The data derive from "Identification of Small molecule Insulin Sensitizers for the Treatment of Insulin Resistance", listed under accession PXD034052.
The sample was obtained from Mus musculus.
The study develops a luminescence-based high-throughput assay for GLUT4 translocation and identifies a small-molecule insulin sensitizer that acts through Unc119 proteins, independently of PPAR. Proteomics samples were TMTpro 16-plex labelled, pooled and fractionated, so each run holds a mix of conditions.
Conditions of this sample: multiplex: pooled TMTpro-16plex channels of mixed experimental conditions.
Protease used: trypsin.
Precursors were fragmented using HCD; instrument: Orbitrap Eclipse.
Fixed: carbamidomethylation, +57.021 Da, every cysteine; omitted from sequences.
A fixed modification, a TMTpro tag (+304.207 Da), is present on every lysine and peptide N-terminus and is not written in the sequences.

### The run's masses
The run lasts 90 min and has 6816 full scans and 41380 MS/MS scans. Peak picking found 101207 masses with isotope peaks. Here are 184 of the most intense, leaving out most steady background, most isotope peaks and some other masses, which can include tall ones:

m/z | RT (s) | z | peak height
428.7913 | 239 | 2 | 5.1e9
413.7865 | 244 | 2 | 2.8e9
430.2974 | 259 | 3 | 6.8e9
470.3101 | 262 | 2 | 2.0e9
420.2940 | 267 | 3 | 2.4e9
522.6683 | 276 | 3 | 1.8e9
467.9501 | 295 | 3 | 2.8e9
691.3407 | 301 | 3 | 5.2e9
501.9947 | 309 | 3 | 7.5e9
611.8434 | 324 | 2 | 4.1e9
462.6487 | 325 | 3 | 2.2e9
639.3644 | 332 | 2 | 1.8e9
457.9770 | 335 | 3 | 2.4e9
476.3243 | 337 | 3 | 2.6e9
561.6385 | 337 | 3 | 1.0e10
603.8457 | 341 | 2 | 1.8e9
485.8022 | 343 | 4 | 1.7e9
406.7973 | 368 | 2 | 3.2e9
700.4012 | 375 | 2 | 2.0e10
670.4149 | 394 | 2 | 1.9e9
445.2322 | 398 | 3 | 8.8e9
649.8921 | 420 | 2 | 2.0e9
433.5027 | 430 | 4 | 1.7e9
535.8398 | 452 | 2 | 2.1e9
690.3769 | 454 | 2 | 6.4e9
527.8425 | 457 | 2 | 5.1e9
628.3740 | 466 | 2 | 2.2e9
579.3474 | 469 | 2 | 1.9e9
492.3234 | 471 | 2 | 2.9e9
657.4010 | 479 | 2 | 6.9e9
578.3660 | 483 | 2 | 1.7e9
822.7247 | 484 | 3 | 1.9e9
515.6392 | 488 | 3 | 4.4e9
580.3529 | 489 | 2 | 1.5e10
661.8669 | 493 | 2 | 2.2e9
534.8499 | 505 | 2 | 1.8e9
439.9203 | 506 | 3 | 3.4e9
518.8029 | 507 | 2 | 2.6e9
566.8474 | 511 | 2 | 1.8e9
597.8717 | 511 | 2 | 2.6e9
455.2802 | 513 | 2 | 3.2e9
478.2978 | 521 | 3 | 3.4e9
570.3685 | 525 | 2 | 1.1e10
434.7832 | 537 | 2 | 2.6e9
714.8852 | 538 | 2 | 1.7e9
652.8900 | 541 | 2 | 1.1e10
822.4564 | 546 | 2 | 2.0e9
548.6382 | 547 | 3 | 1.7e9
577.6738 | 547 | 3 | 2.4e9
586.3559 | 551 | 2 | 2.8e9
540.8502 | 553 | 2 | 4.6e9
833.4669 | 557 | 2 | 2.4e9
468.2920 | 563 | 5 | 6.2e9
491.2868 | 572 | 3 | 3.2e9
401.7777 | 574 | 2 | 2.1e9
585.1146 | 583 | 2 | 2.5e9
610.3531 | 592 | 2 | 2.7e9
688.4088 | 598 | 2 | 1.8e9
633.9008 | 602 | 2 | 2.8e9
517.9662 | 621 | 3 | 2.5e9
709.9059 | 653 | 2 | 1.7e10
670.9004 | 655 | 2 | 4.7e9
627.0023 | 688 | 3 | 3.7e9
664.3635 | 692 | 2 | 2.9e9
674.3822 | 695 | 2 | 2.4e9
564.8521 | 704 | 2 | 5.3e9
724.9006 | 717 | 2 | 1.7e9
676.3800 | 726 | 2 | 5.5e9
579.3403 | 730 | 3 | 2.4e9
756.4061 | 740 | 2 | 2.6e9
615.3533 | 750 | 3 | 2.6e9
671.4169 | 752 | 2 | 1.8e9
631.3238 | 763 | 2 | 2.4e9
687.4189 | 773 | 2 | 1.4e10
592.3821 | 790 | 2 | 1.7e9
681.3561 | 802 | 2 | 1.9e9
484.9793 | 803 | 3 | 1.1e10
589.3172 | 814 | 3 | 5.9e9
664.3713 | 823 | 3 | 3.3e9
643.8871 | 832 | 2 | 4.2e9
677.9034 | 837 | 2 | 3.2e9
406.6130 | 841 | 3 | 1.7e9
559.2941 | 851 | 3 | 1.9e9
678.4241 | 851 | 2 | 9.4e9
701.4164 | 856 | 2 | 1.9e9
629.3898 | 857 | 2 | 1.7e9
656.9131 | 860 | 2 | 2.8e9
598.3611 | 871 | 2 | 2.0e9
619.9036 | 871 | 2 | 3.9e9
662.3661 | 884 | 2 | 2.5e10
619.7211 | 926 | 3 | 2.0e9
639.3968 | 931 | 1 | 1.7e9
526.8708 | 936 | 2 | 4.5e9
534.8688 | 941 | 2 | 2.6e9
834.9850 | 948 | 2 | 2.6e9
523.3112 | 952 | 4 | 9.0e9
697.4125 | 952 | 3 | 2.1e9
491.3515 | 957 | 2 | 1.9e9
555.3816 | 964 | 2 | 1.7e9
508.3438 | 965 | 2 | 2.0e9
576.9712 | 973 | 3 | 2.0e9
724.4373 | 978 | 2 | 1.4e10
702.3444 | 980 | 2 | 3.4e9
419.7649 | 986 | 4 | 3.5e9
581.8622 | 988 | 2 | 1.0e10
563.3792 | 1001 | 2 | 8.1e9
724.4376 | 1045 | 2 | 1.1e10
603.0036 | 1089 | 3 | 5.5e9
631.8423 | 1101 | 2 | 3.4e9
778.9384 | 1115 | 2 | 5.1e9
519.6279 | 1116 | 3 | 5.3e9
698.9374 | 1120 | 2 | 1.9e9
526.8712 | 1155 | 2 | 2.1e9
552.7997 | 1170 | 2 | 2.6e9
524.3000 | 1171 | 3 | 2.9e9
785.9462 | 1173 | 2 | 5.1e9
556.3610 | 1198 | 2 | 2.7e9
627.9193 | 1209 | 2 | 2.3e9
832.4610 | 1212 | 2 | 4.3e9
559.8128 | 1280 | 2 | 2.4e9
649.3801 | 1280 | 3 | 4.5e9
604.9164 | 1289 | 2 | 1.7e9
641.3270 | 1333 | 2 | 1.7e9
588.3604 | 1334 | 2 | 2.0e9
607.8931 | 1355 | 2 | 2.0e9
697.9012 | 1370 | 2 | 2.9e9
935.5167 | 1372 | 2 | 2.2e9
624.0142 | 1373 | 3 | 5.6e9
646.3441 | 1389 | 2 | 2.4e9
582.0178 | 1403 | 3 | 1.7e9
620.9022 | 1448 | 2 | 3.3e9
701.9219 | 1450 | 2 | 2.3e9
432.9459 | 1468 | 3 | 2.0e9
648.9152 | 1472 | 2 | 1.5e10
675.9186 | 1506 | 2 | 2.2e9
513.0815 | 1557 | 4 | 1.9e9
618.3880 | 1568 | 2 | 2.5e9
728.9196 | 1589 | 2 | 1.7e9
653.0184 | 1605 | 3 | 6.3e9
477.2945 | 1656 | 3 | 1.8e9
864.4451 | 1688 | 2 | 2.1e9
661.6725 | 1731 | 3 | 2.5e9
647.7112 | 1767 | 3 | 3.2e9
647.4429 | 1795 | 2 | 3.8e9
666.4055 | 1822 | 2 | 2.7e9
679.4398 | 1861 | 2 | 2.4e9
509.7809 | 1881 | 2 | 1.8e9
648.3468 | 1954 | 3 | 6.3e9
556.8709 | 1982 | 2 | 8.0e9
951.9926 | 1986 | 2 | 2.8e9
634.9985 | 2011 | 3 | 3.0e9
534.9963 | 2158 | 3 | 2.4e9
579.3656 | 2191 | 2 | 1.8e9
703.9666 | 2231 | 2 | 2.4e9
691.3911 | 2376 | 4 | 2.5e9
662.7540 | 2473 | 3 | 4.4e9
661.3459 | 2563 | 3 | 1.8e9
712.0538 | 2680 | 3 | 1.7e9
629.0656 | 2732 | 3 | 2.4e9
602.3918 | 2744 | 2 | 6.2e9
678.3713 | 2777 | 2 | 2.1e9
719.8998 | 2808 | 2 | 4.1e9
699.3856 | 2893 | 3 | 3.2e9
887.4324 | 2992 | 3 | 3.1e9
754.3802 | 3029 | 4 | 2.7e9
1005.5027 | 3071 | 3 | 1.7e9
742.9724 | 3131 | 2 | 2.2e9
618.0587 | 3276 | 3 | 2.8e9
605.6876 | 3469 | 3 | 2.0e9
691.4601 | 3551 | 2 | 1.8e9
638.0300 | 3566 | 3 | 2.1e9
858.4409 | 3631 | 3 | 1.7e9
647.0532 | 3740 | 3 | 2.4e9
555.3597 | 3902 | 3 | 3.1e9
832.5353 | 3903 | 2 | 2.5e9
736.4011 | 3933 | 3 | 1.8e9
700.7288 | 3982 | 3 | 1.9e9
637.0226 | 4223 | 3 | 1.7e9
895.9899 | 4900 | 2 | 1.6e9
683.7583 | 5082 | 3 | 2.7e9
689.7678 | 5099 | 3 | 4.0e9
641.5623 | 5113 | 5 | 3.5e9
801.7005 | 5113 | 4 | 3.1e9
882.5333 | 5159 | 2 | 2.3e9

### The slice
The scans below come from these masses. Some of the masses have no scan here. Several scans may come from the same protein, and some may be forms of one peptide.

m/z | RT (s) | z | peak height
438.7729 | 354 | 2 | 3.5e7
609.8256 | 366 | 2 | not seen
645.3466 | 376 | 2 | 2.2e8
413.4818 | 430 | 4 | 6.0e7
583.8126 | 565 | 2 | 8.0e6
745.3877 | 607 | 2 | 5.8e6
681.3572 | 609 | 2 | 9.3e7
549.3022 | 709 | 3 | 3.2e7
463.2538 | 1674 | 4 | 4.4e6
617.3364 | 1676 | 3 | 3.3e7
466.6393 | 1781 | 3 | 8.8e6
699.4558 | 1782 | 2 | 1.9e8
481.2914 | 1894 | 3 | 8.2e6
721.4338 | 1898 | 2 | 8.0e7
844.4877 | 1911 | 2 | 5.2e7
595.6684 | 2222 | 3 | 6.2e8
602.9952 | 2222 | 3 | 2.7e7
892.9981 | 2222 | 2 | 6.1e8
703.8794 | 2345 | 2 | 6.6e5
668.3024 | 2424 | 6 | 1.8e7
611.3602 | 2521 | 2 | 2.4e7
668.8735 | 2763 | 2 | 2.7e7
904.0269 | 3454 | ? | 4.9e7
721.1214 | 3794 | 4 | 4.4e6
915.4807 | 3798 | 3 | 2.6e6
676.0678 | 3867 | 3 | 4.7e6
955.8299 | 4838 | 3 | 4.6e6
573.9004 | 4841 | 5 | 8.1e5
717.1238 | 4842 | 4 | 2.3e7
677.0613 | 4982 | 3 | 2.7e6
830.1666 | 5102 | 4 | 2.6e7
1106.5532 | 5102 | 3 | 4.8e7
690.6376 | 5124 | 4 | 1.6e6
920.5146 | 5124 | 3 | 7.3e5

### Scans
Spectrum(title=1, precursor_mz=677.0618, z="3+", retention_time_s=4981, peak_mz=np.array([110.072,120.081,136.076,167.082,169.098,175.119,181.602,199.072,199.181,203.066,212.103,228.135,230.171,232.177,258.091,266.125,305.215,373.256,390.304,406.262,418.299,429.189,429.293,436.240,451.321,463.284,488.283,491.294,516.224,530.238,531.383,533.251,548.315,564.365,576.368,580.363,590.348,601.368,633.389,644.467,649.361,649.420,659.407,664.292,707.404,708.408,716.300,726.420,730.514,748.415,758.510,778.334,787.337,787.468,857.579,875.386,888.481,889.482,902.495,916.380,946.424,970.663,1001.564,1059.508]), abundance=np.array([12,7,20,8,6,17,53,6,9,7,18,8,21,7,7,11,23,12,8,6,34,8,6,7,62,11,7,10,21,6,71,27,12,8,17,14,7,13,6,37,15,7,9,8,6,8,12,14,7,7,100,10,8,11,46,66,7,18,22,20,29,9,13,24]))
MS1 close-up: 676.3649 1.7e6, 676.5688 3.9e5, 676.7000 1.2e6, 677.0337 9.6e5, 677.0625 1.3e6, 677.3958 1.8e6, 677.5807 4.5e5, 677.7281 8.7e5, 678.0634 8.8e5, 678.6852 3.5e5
Explained peaks:
175.12 y1
533.25 y4
664.29 y5
778.33 y6
875.39 y7
946.42 y8
1059.51 y9
418.30 b1
531.38 b2
644.47 b3
758.51 b4
857.58 b5
970.66 b6
516.22 y4-17
429.19 y7-18^2
390.30 a1
730.51 a4
169.10 internal-AP
212.10 internal-PN
228.14 internal-LN
258.09 internal-PC
305.22 cleaved tag
Candidates, best first:
1. ILLNVLIAPNMPCTR [0.99]
From: Nuclear pore complex protein Nup50 (Nup50, Q9JIH2)

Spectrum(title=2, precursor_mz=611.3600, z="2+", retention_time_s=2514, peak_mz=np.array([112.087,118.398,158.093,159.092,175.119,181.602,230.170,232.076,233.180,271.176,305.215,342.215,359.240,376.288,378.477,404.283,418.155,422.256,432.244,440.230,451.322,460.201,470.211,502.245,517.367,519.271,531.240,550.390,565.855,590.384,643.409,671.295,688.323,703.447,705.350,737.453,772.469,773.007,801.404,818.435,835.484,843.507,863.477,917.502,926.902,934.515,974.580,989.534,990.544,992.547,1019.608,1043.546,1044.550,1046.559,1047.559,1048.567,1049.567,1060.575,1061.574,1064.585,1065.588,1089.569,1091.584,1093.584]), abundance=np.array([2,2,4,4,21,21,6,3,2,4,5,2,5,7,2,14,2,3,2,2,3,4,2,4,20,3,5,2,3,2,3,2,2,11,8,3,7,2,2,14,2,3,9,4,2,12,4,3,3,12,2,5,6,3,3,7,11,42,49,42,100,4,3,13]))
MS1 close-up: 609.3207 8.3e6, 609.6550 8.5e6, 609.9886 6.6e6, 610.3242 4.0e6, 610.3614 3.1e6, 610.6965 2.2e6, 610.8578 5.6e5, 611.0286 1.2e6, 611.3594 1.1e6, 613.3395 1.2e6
Explained peaks:
175.12 y1
359.24 y3
519.27 y4
705.35 y5
818.44 y6
404.28 b1
517.37 b2
703.45 b3
863.48 b4
934.52 b5
158.09 y1-17
271.18 y2-17
342.22 y3-17
502.25 y4-17
688.32 y5-17
801.40 y6-17
376.29 a1
835.48 a4
418.16 internal-WCA
460.20 internal-LWC
531.24 internal-LWCA
112.09 immonium R-17
159.09 immonium W
305.22 cleaved tag
Candidates, best first:
1. VLWCALR [0.99]
From: GDP-Man:Man(3)GlcNAc(2)-PP-Dol alpha-1,2-mannosyltransferase (Alg11, Q3TZM9)

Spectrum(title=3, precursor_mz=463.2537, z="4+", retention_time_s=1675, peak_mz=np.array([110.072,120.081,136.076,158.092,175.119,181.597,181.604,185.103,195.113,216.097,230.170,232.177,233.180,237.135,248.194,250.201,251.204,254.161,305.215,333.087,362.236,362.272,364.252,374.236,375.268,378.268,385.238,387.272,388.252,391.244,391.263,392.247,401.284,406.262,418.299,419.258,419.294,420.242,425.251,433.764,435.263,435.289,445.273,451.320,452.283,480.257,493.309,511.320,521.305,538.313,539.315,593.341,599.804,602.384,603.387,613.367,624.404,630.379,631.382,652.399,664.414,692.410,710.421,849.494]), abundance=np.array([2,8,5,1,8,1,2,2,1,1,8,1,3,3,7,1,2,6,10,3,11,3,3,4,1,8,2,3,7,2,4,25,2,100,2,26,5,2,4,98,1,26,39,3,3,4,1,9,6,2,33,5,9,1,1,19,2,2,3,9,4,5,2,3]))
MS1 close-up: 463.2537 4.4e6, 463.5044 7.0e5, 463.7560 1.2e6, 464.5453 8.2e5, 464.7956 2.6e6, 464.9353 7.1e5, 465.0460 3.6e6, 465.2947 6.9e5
Explained peaks:
175.12 y1
387.27 y3
613.37 y5
385.24 y6^2
433.76 y7^2
599.80 y10^2
392.25 b1
539.32 b2
652.40 b3
158.09 y1-17
849.49 y7-17
425.25 y7-17^2
521.31 b2-18
364.25 a1
511.32 a2
624.40 a3
254.16 internal-PR
333.09 internal-CGD
480.26 internal-PRPE
593.34 internal-PRPEL
692.41 internal-PRPELV
120.08 immonium F
305.22 cleaved tag
Candidates, best first:
1. SFLCGDPRPELVR [0.99]
From: Solute carrier family 15 member 4 (Slc15a4, Q91W98)

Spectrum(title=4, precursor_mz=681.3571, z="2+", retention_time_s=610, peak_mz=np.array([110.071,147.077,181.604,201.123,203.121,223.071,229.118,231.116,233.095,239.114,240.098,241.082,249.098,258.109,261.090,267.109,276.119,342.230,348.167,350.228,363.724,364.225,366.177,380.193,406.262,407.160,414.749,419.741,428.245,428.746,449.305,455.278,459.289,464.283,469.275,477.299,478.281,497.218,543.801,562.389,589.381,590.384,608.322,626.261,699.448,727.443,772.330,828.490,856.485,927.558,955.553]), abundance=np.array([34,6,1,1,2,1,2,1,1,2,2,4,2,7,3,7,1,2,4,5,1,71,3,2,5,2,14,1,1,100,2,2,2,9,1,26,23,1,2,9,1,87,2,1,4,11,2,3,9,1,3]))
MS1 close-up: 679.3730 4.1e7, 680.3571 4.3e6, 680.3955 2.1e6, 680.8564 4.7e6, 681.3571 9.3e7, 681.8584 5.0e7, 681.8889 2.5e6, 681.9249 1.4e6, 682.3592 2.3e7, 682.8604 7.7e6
Explained peaks:
147.08 y1
276.12 y2
407.16 y3
772.33 y6
406.26 b1
477.30 b2
590.38 b3
727.44 b4
364.23 b4^2
856.49 b5
428.75 b5^2
955.55 b6
478.28 b6^2
543.80 b7^2
608.32 b8^2
258.11 y2-18
459.29 b2-18
419.74 b5-18^2
469.28 b6-18^2
449.31 a2
562.39 a3
699.45 a4
828.49 a5
927.56 a6
201.12 internal-EV-28
203.12 internal-VM-28
229.12 internal-EV
231.12 internal-VM
233.10 internal-ME-28
239.11 internal-HE-28
249.10 internal-HE-18
261.09 internal-ME
267.11 internal-HE
348.17 internal-HEV-18
366.18 internal-HEV
380.19 internal-IHE
497.22 internal-HEVM
110.07 immonium H
Candidates, best first:
1. TAIHEVMEQ [0.99]
From: DNA replication licensing factor MCM7 (Mcm7, Q61881) (or a close relative)

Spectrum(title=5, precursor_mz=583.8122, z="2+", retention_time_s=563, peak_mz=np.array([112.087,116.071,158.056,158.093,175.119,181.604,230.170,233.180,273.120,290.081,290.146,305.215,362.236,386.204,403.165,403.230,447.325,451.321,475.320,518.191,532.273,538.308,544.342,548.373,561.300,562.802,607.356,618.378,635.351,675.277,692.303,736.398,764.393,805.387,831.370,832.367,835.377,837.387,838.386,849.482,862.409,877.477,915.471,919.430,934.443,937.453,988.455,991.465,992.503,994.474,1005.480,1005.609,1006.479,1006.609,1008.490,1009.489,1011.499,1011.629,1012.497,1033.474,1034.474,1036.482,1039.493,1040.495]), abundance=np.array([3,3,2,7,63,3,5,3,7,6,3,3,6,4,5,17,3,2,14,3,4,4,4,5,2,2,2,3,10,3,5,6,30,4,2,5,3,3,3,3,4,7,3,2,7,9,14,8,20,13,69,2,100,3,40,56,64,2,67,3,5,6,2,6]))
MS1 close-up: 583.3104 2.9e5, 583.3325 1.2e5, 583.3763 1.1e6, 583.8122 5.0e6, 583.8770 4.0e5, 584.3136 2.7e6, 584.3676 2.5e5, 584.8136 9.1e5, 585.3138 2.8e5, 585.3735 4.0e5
Explained peaks:
175.12 y1
290.15 y2
403.23 y3
532.27 y4
692.30 y5
805.39 y6
362.24 b1
475.32 b2
635.35 b3
764.39 b4
877.48 b5
992.50 b6
158.09 y1-17
273.12 y2-17
386.20 y3-17
675.28 y5-17
447.33 a2
607.36 a3
736.40 a4
849.48 a5
403.17 internal-LCE
518.19 internal-CELD
112.09 immonium R-17
305.22 cleaved tag
Candidates, best first:
1. GLCELDR [0.99]
From: Transforming growth factor beta-1-induced transcript 1 protein (Tgfb1i1, Q62219)

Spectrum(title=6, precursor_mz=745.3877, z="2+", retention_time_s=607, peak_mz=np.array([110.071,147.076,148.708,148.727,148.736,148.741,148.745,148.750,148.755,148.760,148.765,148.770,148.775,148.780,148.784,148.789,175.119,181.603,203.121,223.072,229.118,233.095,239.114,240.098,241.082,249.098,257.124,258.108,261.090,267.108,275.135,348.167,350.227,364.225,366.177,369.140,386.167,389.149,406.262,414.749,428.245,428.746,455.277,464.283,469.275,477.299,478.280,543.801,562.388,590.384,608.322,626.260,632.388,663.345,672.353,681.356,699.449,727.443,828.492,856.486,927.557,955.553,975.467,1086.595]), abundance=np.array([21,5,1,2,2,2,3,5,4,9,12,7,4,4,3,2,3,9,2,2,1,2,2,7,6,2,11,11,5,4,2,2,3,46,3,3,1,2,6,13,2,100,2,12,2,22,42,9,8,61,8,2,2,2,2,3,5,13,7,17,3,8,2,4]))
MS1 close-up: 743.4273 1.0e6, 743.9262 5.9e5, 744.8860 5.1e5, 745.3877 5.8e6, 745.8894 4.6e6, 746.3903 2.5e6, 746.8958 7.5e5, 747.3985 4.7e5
Compared with scan 4, this peptide measures about 128.06 Da heavier. Recurring here: that scan's b4, b5, b5^2, b6, b6^2, b7^2, b8^2 and y1.
Explained peaks:
147.08 y1
275.14 y2
406.26 b1
477.30 b2
590.38 b3
727.44 b4
856.49 b5
428.75 b5^2
955.55 b6
478.28 b6^2
1086.60 b7
543.80 b7^2
608.32 b8^2
672.35 b9^2
257.12 y2-18
258.11 y2-17
386.17 y3-18
469.28 b6-18^2
663.35 b9-18^2
562.39 a3
699.45 a4
828.49 a5
927.56 a6
229.12 internal-EV
233.10 internal-ME-28
239.11 internal-HE-28
249.10 internal-HE-18
261.09 internal-ME
267.11 internal-HE
348.17 internal-HEV-18
366.18 internal-HEV
389.15 internal-MEQ
110.07 immonium H
Candidates, best first:
1. TAIHEVMEQQ [0.99]
From: DNA replication licensing factor MCM7 (Mcm7, Q61881)

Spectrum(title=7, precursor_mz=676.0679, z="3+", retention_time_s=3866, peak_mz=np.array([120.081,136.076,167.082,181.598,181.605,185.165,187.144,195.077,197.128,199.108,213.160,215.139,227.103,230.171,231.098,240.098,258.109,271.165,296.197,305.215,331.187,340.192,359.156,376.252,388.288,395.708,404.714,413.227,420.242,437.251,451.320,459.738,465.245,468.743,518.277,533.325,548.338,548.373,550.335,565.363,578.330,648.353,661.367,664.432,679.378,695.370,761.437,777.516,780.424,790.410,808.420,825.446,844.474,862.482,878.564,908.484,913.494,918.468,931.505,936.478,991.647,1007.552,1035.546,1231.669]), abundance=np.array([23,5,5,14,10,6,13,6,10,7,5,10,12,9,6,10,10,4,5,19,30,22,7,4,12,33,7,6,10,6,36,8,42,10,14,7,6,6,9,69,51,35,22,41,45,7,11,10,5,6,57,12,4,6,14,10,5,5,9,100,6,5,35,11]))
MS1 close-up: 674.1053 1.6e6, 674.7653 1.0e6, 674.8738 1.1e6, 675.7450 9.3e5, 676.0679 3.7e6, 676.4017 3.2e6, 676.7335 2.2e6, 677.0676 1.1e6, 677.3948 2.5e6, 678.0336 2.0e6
Explained peaks:
451.32 y1
565.36 y2
664.43 y3
777.52 y4
878.56 y5
991.65 y6
465.25 b1
578.33 b2
679.38 b3
808.42 b4
936.48 b5
1035.55 b6
548.34 y2-17
661.37 b3-18
790.41 b4-18
918.47 b5-18
1231.67 b8-18
437.25 a1
550.34 a2
780.42 a4
908.48 a5
1007.55 a6
185.17 internal-VL-28
187.14 internal-IT-28
197.13 internal-IT-18
213.16 internal-VL
215.14 internal-IT
231.10 internal-TE
240.10 internal-EQ-18
258.11 internal-EQ
359.16 internal-TEQ
305.22 cleaved tag
Candidates, best first:
1. CITEQVLTLVNK [0.99]
From: Dolichyl-diphosphooligosaccharide--protein glycosyltransferase subunit 1 (Rpn1, Q91YQ5)

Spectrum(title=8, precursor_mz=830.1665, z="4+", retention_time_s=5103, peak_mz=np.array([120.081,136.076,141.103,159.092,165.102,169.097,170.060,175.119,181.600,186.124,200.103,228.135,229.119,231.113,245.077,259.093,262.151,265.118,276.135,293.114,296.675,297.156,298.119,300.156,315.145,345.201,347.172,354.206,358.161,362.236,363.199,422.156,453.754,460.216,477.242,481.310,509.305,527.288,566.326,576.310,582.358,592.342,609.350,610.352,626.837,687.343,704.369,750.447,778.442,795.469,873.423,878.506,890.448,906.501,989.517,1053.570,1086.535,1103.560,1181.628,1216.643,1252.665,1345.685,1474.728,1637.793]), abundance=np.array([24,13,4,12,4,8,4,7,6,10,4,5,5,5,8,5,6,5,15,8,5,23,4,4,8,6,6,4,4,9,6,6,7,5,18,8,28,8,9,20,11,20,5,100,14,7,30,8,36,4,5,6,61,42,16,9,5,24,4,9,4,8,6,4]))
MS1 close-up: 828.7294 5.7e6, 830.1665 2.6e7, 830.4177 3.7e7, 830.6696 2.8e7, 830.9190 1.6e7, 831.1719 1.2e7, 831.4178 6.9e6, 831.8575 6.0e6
Explained peaks:
175.12 y1
262.15 y2
363.20 y3
477.24 y4
576.31 y5
704.37 y6
890.45 y7
989.52 y8
1103.56 y9
1216.64 y10
1345.69 y11
1474.73 y12
1637.79 y13
362.24 b1
509.31 b2
610.35 b3
778.44 b5
906.50 b6
1053.57 b7
1181.63 b8
1252.67 b9
460.22 y4-17
687.34 y6-17
873.42 y7-17
1086.54 y9-17
592.34 b3-18
481.31 a2
582.36 a3
750.45 a5
878.51 a6
141.10 internal-PA-28
169.10 internal-PA
200.10 internal-AQ
228.14 internal-LN
229.12 internal-LD
245.08 internal-DE
259.09 internal-EE
265.12 internal-EY-28
276.14 internal-QF
293.11 internal-EY
297.16 internal-PAQ
300.16 internal-ALD
315.15 internal-WQ
347.17 internal-AQF
358.16 internal-LDE
422.16 internal-EYE
120.08 immonium F
136.08 immonium Y
159.09 immonium W
Candidates, best first:
1. GFTPAQFQAALDEYEELNVWQVNTSR [0.99]
From: DNA replication licensing factor MCM7 (Mcm7, Q61881)

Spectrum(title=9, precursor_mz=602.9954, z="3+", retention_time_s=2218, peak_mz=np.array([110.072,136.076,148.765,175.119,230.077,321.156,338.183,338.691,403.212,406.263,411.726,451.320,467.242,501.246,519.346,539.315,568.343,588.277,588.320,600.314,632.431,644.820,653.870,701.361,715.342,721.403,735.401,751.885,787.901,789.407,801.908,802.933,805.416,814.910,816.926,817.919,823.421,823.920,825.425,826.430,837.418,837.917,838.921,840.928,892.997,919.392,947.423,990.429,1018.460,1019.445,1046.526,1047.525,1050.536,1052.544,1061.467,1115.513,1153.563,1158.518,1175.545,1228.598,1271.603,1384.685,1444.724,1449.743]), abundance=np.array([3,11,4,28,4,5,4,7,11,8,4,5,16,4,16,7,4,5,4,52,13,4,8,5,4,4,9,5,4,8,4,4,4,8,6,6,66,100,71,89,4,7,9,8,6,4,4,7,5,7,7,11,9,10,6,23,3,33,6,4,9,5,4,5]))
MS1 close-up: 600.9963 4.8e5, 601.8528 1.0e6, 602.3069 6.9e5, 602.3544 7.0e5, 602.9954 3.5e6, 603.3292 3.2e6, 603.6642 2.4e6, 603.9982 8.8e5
Explained peaks:
175.12 y1
338.18 y2
501.25 y3
600.31 y4
1175.55 y10
588.28 y10^2
644.82 y11^2
701.36 y12^2
406.26 b1
519.35 b2
632.43 b3
321.16 y2-17
919.39 y7-17
990.43 y8-17
1061.47 y9-17
1158.52 y10-17
1271.60 y11-17
1384.69 y12-17
136.08 immonium Y
Candidates, best first:
1. TILPAAAQDVYYR, carrying a sodium ion in place of a proton (+21.982 Da) at an undetermined site [0.90]
From: Dolichyl-diphosphooligosaccharide--protein glycosyltransferase subunit 1 (Rpn1, Q91YQ5)

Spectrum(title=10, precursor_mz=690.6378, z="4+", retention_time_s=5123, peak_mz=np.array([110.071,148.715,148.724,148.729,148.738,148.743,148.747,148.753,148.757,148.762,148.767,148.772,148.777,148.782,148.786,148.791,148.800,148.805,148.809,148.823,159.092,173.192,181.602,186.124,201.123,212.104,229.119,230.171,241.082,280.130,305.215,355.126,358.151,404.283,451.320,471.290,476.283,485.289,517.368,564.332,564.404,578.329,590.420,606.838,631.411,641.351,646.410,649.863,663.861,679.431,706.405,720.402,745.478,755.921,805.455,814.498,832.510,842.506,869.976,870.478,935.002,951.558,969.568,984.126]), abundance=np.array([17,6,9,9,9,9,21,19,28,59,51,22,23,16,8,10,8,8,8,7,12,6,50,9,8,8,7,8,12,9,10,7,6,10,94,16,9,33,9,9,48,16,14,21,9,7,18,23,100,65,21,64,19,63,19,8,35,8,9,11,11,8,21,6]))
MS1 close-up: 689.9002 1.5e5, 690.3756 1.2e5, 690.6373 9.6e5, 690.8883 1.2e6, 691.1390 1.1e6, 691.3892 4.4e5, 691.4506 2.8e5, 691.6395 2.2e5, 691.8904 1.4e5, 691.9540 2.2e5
Explained peaks:
451.32 y1
564.40 y2
679.43 y3
404.28 b1
517.37 b2
646.41 b3
745.48 b4
832.51 b5
969.57 b6
485.29 b6^2
578.33 b7^2
606.84 b8^2
663.86 b9^2
720.40 b10^2
755.92 b11^2
805.46 b12^2
869.98 b13^2
814.50 b5-18
951.56 b6-18
476.28 b6-18^2
201.12 internal-EV-28
229.12 internal-EV
358.15 internal-WGN
110.07 immonium H
159.09 immonium W
305.22 cleaved tag
870.48 b13^2 iso1
Candidates, best first:
1. VIEVSHWGNIAVEENVDLK [0.99]
From: Dolichyl-diphosphooligosaccharide--protein glycosyltransferase subunit 1 (Rpn1, Q91YQ5)

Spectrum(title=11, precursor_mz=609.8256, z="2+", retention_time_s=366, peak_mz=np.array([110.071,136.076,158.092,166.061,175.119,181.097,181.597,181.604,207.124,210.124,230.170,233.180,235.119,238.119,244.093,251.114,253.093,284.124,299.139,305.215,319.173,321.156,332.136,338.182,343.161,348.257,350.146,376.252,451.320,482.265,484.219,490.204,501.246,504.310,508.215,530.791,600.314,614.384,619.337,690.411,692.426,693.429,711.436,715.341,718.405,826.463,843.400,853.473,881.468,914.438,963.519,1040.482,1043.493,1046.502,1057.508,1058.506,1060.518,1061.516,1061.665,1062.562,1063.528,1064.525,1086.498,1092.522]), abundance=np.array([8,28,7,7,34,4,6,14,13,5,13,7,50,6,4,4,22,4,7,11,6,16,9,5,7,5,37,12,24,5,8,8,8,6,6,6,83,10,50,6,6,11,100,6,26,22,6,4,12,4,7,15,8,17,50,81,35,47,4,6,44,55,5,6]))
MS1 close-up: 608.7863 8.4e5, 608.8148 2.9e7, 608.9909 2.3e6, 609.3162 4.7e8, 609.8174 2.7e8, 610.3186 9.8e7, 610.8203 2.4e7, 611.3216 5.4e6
Against scan 9, this peptide measures about 588.33 Da lighter. Shared peaks include scan 9's y1, y2, y3 and y4.
Explained peaks:
175.12 y1
338.18 y2
501.25 y3
600.31 y4
715.34 y5
843.40 y6
376.25 b1
504.31 b2
619.34 b3
718.41 b4
881.47 b5
158.09 y1-17
321.16 y2-17
484.22 y3-17
348.26 a1
690.41 a4
853.47 a5
343.16 internal-QDV
136.08 immonium Y
305.22 cleaved tag
Candidates, best first:
1. AQDVYYR [0.99]
From: Dolichyl-diphosphooligosaccharide--protein glycosyltransferase subunit 1 (Rpn1, Q91YQ5)

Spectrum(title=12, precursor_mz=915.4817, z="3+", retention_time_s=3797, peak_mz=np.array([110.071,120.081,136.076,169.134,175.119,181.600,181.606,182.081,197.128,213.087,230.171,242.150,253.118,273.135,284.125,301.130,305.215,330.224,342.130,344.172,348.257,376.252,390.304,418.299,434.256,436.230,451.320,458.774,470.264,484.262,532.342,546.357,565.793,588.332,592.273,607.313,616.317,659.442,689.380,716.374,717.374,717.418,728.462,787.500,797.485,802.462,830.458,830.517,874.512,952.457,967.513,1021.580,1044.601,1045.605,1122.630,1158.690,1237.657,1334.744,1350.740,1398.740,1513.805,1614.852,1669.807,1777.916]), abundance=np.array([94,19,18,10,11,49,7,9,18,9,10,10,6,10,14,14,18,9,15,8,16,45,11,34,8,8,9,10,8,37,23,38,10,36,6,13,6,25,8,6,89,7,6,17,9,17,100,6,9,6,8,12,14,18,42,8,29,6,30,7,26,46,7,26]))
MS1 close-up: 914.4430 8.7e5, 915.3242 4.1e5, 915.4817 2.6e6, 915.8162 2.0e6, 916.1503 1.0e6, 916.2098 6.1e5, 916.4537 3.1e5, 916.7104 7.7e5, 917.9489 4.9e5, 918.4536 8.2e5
Explained peaks:
182.08 y1
253.12 y2
874.51 y8
1021.58 y9
1122.63 y10
1237.66 y11
1350.74 y12
1513.81 y13
1614.85 y14
1777.92 y15
376.25 b1
588.33 b3
717.37 b4
830.46 b5
967.51 b6
484.26 b6^2
565.79 b7^2
616.32 b8^2
607.31 b8-18^2
348.26 a1
689.38 a4
802.46 a5
169.13 internal-PV-28
197.13 internal-PV
213.09 internal-PD
273.14 internal-HY-28
301.13 internal-HY
342.13 internal-PDE
592.27 internal-PDELH
110.07 immonium H
120.08 immonium F
136.08 immonium Y
305.22 cleaved tag
Candidates, best first:
1. APDELHYTYLDTFGRPVIVAY [0.99]
From: Dolichyl-diphosphooligosaccharide--protein glycosyltransferase subunit 1 (Rpn1, Q91YQ5)

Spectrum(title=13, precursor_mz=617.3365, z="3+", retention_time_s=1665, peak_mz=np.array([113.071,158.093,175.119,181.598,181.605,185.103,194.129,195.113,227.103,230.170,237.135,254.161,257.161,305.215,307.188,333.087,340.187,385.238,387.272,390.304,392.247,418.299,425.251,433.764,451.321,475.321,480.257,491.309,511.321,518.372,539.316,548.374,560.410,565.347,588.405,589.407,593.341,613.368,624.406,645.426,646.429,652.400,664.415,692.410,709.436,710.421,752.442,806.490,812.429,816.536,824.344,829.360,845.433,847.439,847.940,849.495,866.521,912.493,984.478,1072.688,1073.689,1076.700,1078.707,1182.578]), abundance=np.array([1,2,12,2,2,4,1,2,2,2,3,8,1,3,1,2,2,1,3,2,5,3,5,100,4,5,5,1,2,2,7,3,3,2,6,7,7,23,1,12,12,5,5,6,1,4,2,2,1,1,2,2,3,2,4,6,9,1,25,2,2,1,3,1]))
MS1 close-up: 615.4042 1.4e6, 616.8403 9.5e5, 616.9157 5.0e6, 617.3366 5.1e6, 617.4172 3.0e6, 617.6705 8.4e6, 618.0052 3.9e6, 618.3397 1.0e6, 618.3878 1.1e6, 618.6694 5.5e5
Same neutral mass as scan 3, in a different charge state and at about the same time. Recurring here: that scan's b1, b2, b3, y1, y3, y5, y6^2 and y7^2.
Explained peaks:
175.12 y1
387.27 y3
613.37 y5
307.19 y5^2
385.24 y6^2
866.52 y7
433.76 y7^2
392.25 b1
539.32 b2
652.40 b3
812.43 b4
984.48 b6
158.09 y1-17
257.16 y2-17
752.44 y6-17
849.50 y7-17
425.25 y7-17^2
511.32 a2
624.41 a3
227.10 internal-PE
254.16 internal-PR
333.09 internal-CGD
340.19 internal-PEL
480.26 internal-PRPE
593.34 internal-PRPEL
692.41 internal-PRPELV
305.22 cleaved tag
Candidates, best first:
1. SFLCGDPRPELVR [0.99]
From: Solute carrier family 15 member 4 (Slc15a4, Q91W98)

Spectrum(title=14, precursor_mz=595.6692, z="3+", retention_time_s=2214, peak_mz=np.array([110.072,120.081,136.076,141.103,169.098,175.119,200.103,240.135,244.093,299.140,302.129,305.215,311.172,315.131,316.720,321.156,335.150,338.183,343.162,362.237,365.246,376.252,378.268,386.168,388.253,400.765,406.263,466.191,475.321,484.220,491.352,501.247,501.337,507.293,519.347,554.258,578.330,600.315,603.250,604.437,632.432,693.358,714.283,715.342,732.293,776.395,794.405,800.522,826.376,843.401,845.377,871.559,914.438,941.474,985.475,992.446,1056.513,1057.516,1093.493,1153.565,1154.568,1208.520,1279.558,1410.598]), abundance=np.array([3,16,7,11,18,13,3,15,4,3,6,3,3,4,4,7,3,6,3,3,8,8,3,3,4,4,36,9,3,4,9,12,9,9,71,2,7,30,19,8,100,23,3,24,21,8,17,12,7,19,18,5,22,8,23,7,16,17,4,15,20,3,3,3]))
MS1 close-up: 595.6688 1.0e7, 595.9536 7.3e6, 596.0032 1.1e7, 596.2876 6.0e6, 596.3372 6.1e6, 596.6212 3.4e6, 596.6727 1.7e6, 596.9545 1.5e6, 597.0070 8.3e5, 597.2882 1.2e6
Compared with scan 9, the neutral mass is about 21.98 Da lighter. The peaks in common include that scan's b1, b2, b3, y1, y2, y3 and y4. Shifted by that mass: that scan's y10 to 1153.57.
Explained peaks:
175.12 y1
338.18 y2
501.25 y3
600.32 y4
715.34 y5
843.40 y6
914.44 y7
985.48 y8
1056.51 y9
1153.57 y10
406.26 b1
519.35 b2
632.43 b3
800.52 b5
871.56 b6
321.16 y2-17
484.22 y3-17
826.38 y6-17
501.34 b2-18
378.27 a1
491.35 a2
604.44 a3
141.10 internal-PA-28
169.10 internal-PA
200.10 internal-AQ
240.14 internal-PAA
244.09 internal-QD
311.17 internal-PAAA
315.13 internal-AQD
343.16 internal-QDV
386.17 internal-AAQD
554.26 internal-PAAAQD
136.08 immonium Y
305.22 cleaved tag
1057.52 y9 iso1
1154.57 y10 iso1
Candidates, best first:
1. TILPAAAQDVYYR [0.99]
From: Dolichyl-diphosphooligosaccharide--protein glycosyltransferase subunit 1 (Rpn1, Q91YQ5)

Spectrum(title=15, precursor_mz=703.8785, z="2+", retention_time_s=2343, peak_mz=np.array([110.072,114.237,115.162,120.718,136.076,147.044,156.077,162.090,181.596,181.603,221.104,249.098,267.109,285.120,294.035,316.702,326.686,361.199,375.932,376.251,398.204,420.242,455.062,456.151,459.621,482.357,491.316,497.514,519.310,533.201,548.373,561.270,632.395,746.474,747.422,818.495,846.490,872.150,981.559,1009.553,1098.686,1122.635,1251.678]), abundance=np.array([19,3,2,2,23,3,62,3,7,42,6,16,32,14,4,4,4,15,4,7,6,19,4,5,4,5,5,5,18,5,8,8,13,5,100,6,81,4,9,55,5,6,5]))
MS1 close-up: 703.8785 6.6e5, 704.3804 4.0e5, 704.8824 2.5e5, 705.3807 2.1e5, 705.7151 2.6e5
Explained peaks:
156.08 y1
285.12 y2
398.20 y3
561.27 y4
420.24 b1
519.31 b2
632.40 b3
747.42 b4
846.49 b5
1009.55 b6
1122.64 b7
1251.68 b8
267.11 y2-18
491.32 a2
818.50 a5
981.56 a6
110.07 immonium H
136.08 immonium Y
Candidates, best first:
1. DVLDVYIEH [0.99]
From: DNA replication licensing factor MCM7 (Mcm7, Q61881)

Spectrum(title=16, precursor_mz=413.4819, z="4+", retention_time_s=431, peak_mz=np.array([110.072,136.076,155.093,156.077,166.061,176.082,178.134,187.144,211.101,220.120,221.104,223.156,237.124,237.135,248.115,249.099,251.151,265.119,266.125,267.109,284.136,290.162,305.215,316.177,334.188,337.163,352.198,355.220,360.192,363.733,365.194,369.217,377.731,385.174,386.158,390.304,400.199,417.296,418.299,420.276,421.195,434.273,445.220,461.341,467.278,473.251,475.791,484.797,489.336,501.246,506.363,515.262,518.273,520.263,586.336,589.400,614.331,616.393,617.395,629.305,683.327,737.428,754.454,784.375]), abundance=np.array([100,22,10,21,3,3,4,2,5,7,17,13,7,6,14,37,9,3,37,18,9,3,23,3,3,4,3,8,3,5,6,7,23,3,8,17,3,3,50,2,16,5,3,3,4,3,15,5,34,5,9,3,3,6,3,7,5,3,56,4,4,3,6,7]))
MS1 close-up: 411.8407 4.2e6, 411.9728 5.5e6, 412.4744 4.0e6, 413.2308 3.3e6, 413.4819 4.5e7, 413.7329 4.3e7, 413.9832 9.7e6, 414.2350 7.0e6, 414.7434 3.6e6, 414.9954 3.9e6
Explained peaks:
156.08 y1
284.14 y2
421.20 y3
211.10 y3^2
520.26 y4
683.33 y5
784.38 y6
418.30 b1
489.34 b2
617.40 b3
754.45 b4
377.73 b4^2
434.27 b5^2
484.80 b6^2
266.13 y2-18
267.11 y2-17
737.43 b4-17
369.22 b4-17^2
475.79 b6-18^2
390.30 a1
461.34 a2
589.40 a3
223.16 internal-HI-28
237.12 internal-TY-28
237.14 internal-VH
251.15 internal-HI
265.12 internal-TY
334.19 internal-HIT-18
337.16 internal-AQH
352.20 internal-HIT
365.19 internal-VHQ
400.20 internal-YVH
501.25 internal-TYVH
515.26 internal-HITY
110.07 immonium H
136.08 immonium Y
305.22 cleaved tag
Candidates, best first:
1. LAQHITYVHQH [0.99]
From: DNA replication licensing factor MCM7 (Mcm7, Q61881)

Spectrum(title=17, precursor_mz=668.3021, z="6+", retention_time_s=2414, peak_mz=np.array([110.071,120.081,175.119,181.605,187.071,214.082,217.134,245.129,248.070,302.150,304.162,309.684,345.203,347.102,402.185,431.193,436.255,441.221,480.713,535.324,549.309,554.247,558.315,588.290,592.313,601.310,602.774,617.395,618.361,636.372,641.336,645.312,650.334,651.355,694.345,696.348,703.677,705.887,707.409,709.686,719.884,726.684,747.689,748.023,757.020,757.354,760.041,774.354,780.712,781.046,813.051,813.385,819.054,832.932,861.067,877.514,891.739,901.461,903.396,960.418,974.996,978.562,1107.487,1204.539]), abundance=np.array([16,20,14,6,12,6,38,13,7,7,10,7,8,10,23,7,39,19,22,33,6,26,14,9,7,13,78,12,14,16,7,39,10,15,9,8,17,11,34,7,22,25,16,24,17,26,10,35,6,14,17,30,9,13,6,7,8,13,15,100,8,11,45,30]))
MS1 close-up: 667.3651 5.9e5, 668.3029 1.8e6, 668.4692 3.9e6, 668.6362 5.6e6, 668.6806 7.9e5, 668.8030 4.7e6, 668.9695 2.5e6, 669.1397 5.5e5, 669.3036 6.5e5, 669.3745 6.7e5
Explained peaks:
175.12 y1
304.16 y2
441.22 y3
588.29 y4
645.31 y5
774.35 y6
903.40 y7
960.42 y8
480.71 y8^2
1107.49 y9
554.25 y9^2
1204.54 y10
602.77 y10^2
402.19 y10^3
436.26 b1
535.32 b2
636.37 b3
707.41 b4
877.51 b6
978.56 b7
558.32 b8^2
651.36 b9^2
719.88 b10^2
832.93 b12^2
901.46 b13^2
601.31 b13^3
975.00 b14^2
650.33 b14^3
703.68 b15^3
757.02 b16^3
819.05 b18^3
618.36 b3-18
549.31 b8-18^2
187.07 internal-GE
217.13 internal-PF-28
245.13 internal-PF
248.07 internal-SC
302.15 internal-PFG
347.10 internal-CGE
431.19 internal-GEPF
110.07 immonium H
120.08 immonium F
757.35 b16^3 iso1
Candidates, best first:
1. MVTALGTHWHPEHFCCVSCGEPFGEEGFHER [0.99]
From: Transforming growth factor beta-1-induced transcript 1 protein (Tgfb1i1, Q62219)

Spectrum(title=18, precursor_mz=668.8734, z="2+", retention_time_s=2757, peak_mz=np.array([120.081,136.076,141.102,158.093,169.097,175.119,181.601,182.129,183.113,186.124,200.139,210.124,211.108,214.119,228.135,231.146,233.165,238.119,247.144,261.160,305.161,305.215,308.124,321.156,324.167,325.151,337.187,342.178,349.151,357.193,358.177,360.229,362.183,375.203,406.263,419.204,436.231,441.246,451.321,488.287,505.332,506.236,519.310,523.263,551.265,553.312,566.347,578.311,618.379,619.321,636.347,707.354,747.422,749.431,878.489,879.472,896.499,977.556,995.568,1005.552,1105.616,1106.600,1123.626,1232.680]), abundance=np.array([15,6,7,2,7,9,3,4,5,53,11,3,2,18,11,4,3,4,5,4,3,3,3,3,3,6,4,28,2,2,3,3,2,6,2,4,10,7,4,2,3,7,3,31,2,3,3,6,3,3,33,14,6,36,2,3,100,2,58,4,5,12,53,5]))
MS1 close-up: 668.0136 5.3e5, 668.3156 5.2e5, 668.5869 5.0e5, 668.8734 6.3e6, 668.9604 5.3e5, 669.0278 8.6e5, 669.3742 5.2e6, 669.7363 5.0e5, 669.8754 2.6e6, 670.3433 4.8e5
Explained peaks: -
Candidates, best first: unassigned

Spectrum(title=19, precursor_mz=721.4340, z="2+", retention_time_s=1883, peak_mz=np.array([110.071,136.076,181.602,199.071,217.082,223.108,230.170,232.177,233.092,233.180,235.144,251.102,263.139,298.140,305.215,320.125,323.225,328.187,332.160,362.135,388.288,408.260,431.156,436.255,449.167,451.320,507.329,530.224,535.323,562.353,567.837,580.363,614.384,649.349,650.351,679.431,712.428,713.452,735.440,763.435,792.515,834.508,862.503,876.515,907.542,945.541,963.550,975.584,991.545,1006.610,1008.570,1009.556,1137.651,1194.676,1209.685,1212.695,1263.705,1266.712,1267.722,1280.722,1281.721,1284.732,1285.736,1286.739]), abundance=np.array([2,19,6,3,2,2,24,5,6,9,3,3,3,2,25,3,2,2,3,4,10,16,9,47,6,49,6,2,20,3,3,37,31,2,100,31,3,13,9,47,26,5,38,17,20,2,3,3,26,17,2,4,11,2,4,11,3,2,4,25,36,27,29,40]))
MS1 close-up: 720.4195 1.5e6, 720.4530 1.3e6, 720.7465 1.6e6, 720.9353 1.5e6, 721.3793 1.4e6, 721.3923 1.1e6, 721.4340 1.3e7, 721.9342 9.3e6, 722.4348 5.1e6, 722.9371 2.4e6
Explained peaks:
451.32 y1
580.36 y2
679.43 y3
792.52 y4
907.54 y5
1006.61 y6
436.26 b1
535.32 b2
650.35 b3
763.44 b4
862.50 b5
991.55 b6
562.35 y2-18
408.26 a1
507.33 a2
735.44 a4
834.51 a5
963.55 a6
712.43 precursor-18^2
328.19 internal-VDI
305.22 cleaved tag
Candidates, best first:
1. MVDIVEK [0.99]
From: DNA replication licensing factor MCM7 (Mcm7, Q61881)

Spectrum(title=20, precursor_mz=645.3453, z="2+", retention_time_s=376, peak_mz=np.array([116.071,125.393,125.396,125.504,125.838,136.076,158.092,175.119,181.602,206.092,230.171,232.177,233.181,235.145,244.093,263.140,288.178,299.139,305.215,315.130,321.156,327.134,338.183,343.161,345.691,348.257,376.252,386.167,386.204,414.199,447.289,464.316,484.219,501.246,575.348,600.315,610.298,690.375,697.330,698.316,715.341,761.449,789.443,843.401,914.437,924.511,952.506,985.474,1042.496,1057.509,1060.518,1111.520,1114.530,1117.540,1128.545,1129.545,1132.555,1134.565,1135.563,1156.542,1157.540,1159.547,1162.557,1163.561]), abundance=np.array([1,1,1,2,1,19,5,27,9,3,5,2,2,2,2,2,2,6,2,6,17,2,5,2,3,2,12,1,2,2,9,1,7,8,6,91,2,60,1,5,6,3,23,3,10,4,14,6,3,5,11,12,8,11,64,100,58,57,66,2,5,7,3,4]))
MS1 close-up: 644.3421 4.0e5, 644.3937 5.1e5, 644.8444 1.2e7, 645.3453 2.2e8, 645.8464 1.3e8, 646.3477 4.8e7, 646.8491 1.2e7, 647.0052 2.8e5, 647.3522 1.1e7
Compared with scan 11, this peptide measures about 71.04 Da heavier. The peaks in common include that scan's b1, y1, y2, y3, y4, y5 and y6. Moved by the same mass: scan 11's b2 to 575.35 (b3 here), b3 to 690.38 (b4 here), b4 to 789.44 (b5 here), b5 to 952.51 (b6 here).
Explained peaks:
175.12 y1
338.18 y2
501.25 y3
600.32 y4
715.34 y5
843.40 y6
914.44 y7
376.25 b1
447.29 b2
575.35 b3
690.38 b4
789.44 b5
952.51 b6
158.09 y1-17
321.16 y2-17
484.22 y3-17
697.33 y5-18
698.32 y5-17
348.26 a1
761.45 a5
924.51 a6
315.13 internal-AQD
343.16 internal-QDV
414.20 internal-AQDV
136.08 immonium Y
305.22 cleaved tag
Candidates, best first:
1. AAQDVYYR [0.99]
From: Dolichyl-diphosphooligosaccharide--protein glycosyltransferase subunit 1 (Rpn1, Q91YQ5)

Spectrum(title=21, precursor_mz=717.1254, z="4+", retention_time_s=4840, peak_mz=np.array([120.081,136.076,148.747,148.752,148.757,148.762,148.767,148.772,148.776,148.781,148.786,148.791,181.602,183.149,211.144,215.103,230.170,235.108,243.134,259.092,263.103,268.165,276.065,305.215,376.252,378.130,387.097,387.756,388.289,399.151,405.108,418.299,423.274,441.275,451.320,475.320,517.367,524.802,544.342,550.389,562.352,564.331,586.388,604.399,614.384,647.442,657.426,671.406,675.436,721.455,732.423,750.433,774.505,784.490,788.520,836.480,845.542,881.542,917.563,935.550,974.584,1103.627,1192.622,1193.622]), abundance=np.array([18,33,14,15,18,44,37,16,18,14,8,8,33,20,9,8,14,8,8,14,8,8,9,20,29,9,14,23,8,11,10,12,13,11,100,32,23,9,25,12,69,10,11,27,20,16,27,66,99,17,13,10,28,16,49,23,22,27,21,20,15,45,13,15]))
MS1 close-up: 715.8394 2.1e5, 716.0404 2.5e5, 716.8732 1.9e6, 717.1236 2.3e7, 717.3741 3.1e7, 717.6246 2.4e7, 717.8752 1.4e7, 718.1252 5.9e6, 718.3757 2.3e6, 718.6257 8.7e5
Explained peaks:
451.32 y1
614.38 y2
671.41 y3
784.49 y4
881.54 y5
441.28 y5^2
376.25 b1
475.32 b2
562.35 b3
675.44 b4
788.52 b5
917.56 b6
1192.62 b8
935.55 y6-17
544.34 b3-18
657.43 b4-18
647.44 a4
183.15 internal-PL-28
211.14 internal-PL
215.10 internal-VD
235.11 internal-DF-28
243.13 internal-IE
263.10 internal-DF
268.17 internal-PLG
276.07 internal-CD
378.13 internal-DFD
387.10 internal-ECD-18
405.11 internal-ECD
120.08 immonium F
136.08 immonium Y
305.22 cleaved tag
1193.62 b8 iso1
Candidates, best first:
1. AVSIIECDMNVDFDAPLGYK [0.99]
From: Ubiquitin recognition factor in ER-associated degradation protein 1 (Ufd1, P70362)

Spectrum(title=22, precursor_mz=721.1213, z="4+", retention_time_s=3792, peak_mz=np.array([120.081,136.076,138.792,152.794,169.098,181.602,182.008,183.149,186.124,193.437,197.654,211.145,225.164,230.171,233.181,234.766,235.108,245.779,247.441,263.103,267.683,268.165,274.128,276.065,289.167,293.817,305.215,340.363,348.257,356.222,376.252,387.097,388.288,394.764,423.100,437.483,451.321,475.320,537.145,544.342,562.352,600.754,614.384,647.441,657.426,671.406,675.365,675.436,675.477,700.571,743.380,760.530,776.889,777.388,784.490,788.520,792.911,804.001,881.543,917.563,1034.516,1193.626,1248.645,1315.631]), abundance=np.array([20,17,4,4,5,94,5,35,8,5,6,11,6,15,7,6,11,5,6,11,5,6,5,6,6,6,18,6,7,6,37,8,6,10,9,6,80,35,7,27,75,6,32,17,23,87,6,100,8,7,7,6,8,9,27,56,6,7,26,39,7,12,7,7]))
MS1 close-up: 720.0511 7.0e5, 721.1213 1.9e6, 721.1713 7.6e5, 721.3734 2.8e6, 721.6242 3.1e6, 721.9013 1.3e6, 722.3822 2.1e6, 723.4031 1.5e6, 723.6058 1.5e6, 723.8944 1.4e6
Compared with scan 21, the neutral mass is about 15.98 Da heavier. Shared peaks include that scan's b4, b5, b6, y1, y2, y3, y4 and y5.
Explained peaks:
451.32 y1
614.38 y2
671.41 y3
784.49 y4
881.54 y5
376.25 b1
475.32 b2
562.35 b3
675.44 b4
788.52 b5
917.56 b6
544.34 b3-18
657.43 b4-18
348.26 a1
647.44 a4
760.53 a5
169.10 internal-AP
183.15 internal-PL-28
211.15 internal-PL
235.11 internal-DF-28
263.10 internal-DF
268.17 internal-PLG
276.07 internal-CD
423.10 internal-CDM[Oxidation]
537.15 internal-CDM[Oxidation]N
120.08 immonium F
136.08 immonium Y
305.22 cleaved tag
Candidates, best first:
1. AVSIIECDM[Oxidation]NVDFDAPLGYK [0.99]
From: Ubiquitin recognition factor in ER-associated degradation protein 1 (Ufd1, P70362)

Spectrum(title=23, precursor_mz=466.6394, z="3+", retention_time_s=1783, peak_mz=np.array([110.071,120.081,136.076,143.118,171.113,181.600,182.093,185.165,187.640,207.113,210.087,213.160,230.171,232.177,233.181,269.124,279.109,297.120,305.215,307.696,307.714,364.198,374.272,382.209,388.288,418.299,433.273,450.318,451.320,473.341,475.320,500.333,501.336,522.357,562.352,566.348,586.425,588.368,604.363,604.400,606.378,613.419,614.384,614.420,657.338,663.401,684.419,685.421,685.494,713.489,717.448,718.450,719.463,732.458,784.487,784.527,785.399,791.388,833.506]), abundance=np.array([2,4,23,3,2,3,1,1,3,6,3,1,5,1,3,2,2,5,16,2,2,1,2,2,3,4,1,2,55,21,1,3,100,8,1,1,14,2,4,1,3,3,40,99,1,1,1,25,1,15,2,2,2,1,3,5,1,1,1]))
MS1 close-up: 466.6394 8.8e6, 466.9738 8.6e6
Explained peaks:
451.32 y1
614.38 y2
307.70 y2^2
685.42 y3
784.49 y4
501.34 b2
614.42 b3
713.49 b4
784.53 b5
374.27 a1
473.34 a2
586.43 a3
685.49 a4
143.12 internal-VA-28
171.11 internal-VA
185.17 internal-VI-28
213.16 internal-VI
136.08 immonium Y
305.22 cleaved tag
Candidates, best first:
1. PVIVAYK [0.95]
From: Dolichyl-diphosphooligosaccharide--protein glycosyltransferase subunit 1 (Rpn1, Q91YQ5)

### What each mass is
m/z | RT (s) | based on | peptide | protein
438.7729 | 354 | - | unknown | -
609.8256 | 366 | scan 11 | AQDVYYR | Rpn1
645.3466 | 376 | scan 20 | AAQDVYYR | Rpn1
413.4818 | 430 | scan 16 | LAQHITYVHQH | Mcm7
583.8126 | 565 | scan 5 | GLCELDR | Tgfb1i1
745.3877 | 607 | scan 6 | TAIHEVMEQQ | Mcm7
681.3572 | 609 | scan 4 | TAIHEVMEQ | Mcm7 (or a close relative)
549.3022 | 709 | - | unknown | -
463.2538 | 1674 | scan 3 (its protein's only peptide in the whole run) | SFLCGDPRPELVR | Slc15a4 (rests on one peptide)
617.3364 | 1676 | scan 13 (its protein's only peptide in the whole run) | SFLCGDPRPELVR | Slc15a4 (rests on one peptide)
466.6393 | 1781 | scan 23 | PVIVAYK | Rpn1
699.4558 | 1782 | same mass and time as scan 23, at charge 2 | PVIVAYK | Rpn1
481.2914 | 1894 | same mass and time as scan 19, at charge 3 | MVDIVEK | Mcm7
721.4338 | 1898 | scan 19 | MVDIVEK | Mcm7
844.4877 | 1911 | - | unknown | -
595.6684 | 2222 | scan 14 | TILPAAAQDVYYR | Rpn1
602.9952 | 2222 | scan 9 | TILPAAAQDVYYR + a sodium ion in place of a proton (+21.982 Da) (site open) | Rpn1
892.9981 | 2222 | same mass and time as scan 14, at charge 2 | TILPAAAQDVYYR | Rpn1
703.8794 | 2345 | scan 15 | DVLDVYIEH | Mcm7
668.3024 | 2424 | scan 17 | MVTALGTHWHPEHFCCVSCGEPFGEEGFHER | Tgfb1i1
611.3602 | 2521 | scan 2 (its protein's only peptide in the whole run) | VLWCALR | Alg11 (rests on one peptide)
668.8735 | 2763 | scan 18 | unknown | -
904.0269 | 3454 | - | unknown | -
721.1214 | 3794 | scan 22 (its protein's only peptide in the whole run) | AVSIIECDM[Oxidation]NVDFDAPLGYK | Ufd1 (rests on one peptide)
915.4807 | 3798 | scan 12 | APDELHYTYLDTFGRPVIVAY | Rpn1
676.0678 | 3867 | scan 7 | CITEQVLTLVNK | Rpn1
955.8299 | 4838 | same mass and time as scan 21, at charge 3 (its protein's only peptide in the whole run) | AVSIIECDMNVDFDAPLGYK | Ufd1 (rests on one peptide)
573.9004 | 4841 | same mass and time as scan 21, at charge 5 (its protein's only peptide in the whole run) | AVSIIECDMNVDFDAPLGYK | Ufd1 (rests on one peptide)
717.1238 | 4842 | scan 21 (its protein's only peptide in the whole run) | AVSIIECDMNVDFDAPLGYK | Ufd1 (rests on one peptide)
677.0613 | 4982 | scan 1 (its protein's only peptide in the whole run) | ILLNVLIAPNMPCTR | Nup50 (rests on one peptide)
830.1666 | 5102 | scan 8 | GFTPAQFQAALDEYEELNVWQVNTSR | Mcm7
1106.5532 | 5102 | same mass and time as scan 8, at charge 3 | GFTPAQFQAALDEYEELNVWQVNTSR | Mcm7
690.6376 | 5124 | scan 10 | VIEVSHWGNIAVEENVDLK | Rpn1
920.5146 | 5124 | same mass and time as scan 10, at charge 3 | VIEVSHWGNIAVEENVDLK | Rpn1

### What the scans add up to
- Scans 4, 6, 8, 15, 16 and 19: 6 peptides of DNA replication licensing factor MCM7 (Mcm7, Q61881). These scans cover residues 97-105, 456-465, 533-543, 621-627 and 688-713 of its 719 residues. 1 of the peptides could also come from a close relative.
- Scans 5 and 17: 2 peptides of Transforming growth factor beta-1-induced transcript 1 protein (Tgfb1i1, Q62219). These scans cover residues 89-95 and 298-328 of its 461 residues.
- Scans 7, 9, 10, 11, 12, 14, 20 and 23: 7 peptides of Dolichyl-diphosphooligosaccharide--protein glycosyltransferase subunit 1 (Rpn1, Q91YQ5). These scans cover residues 234-252, 283-295, 393-414 and 478-489 of its 608 residues.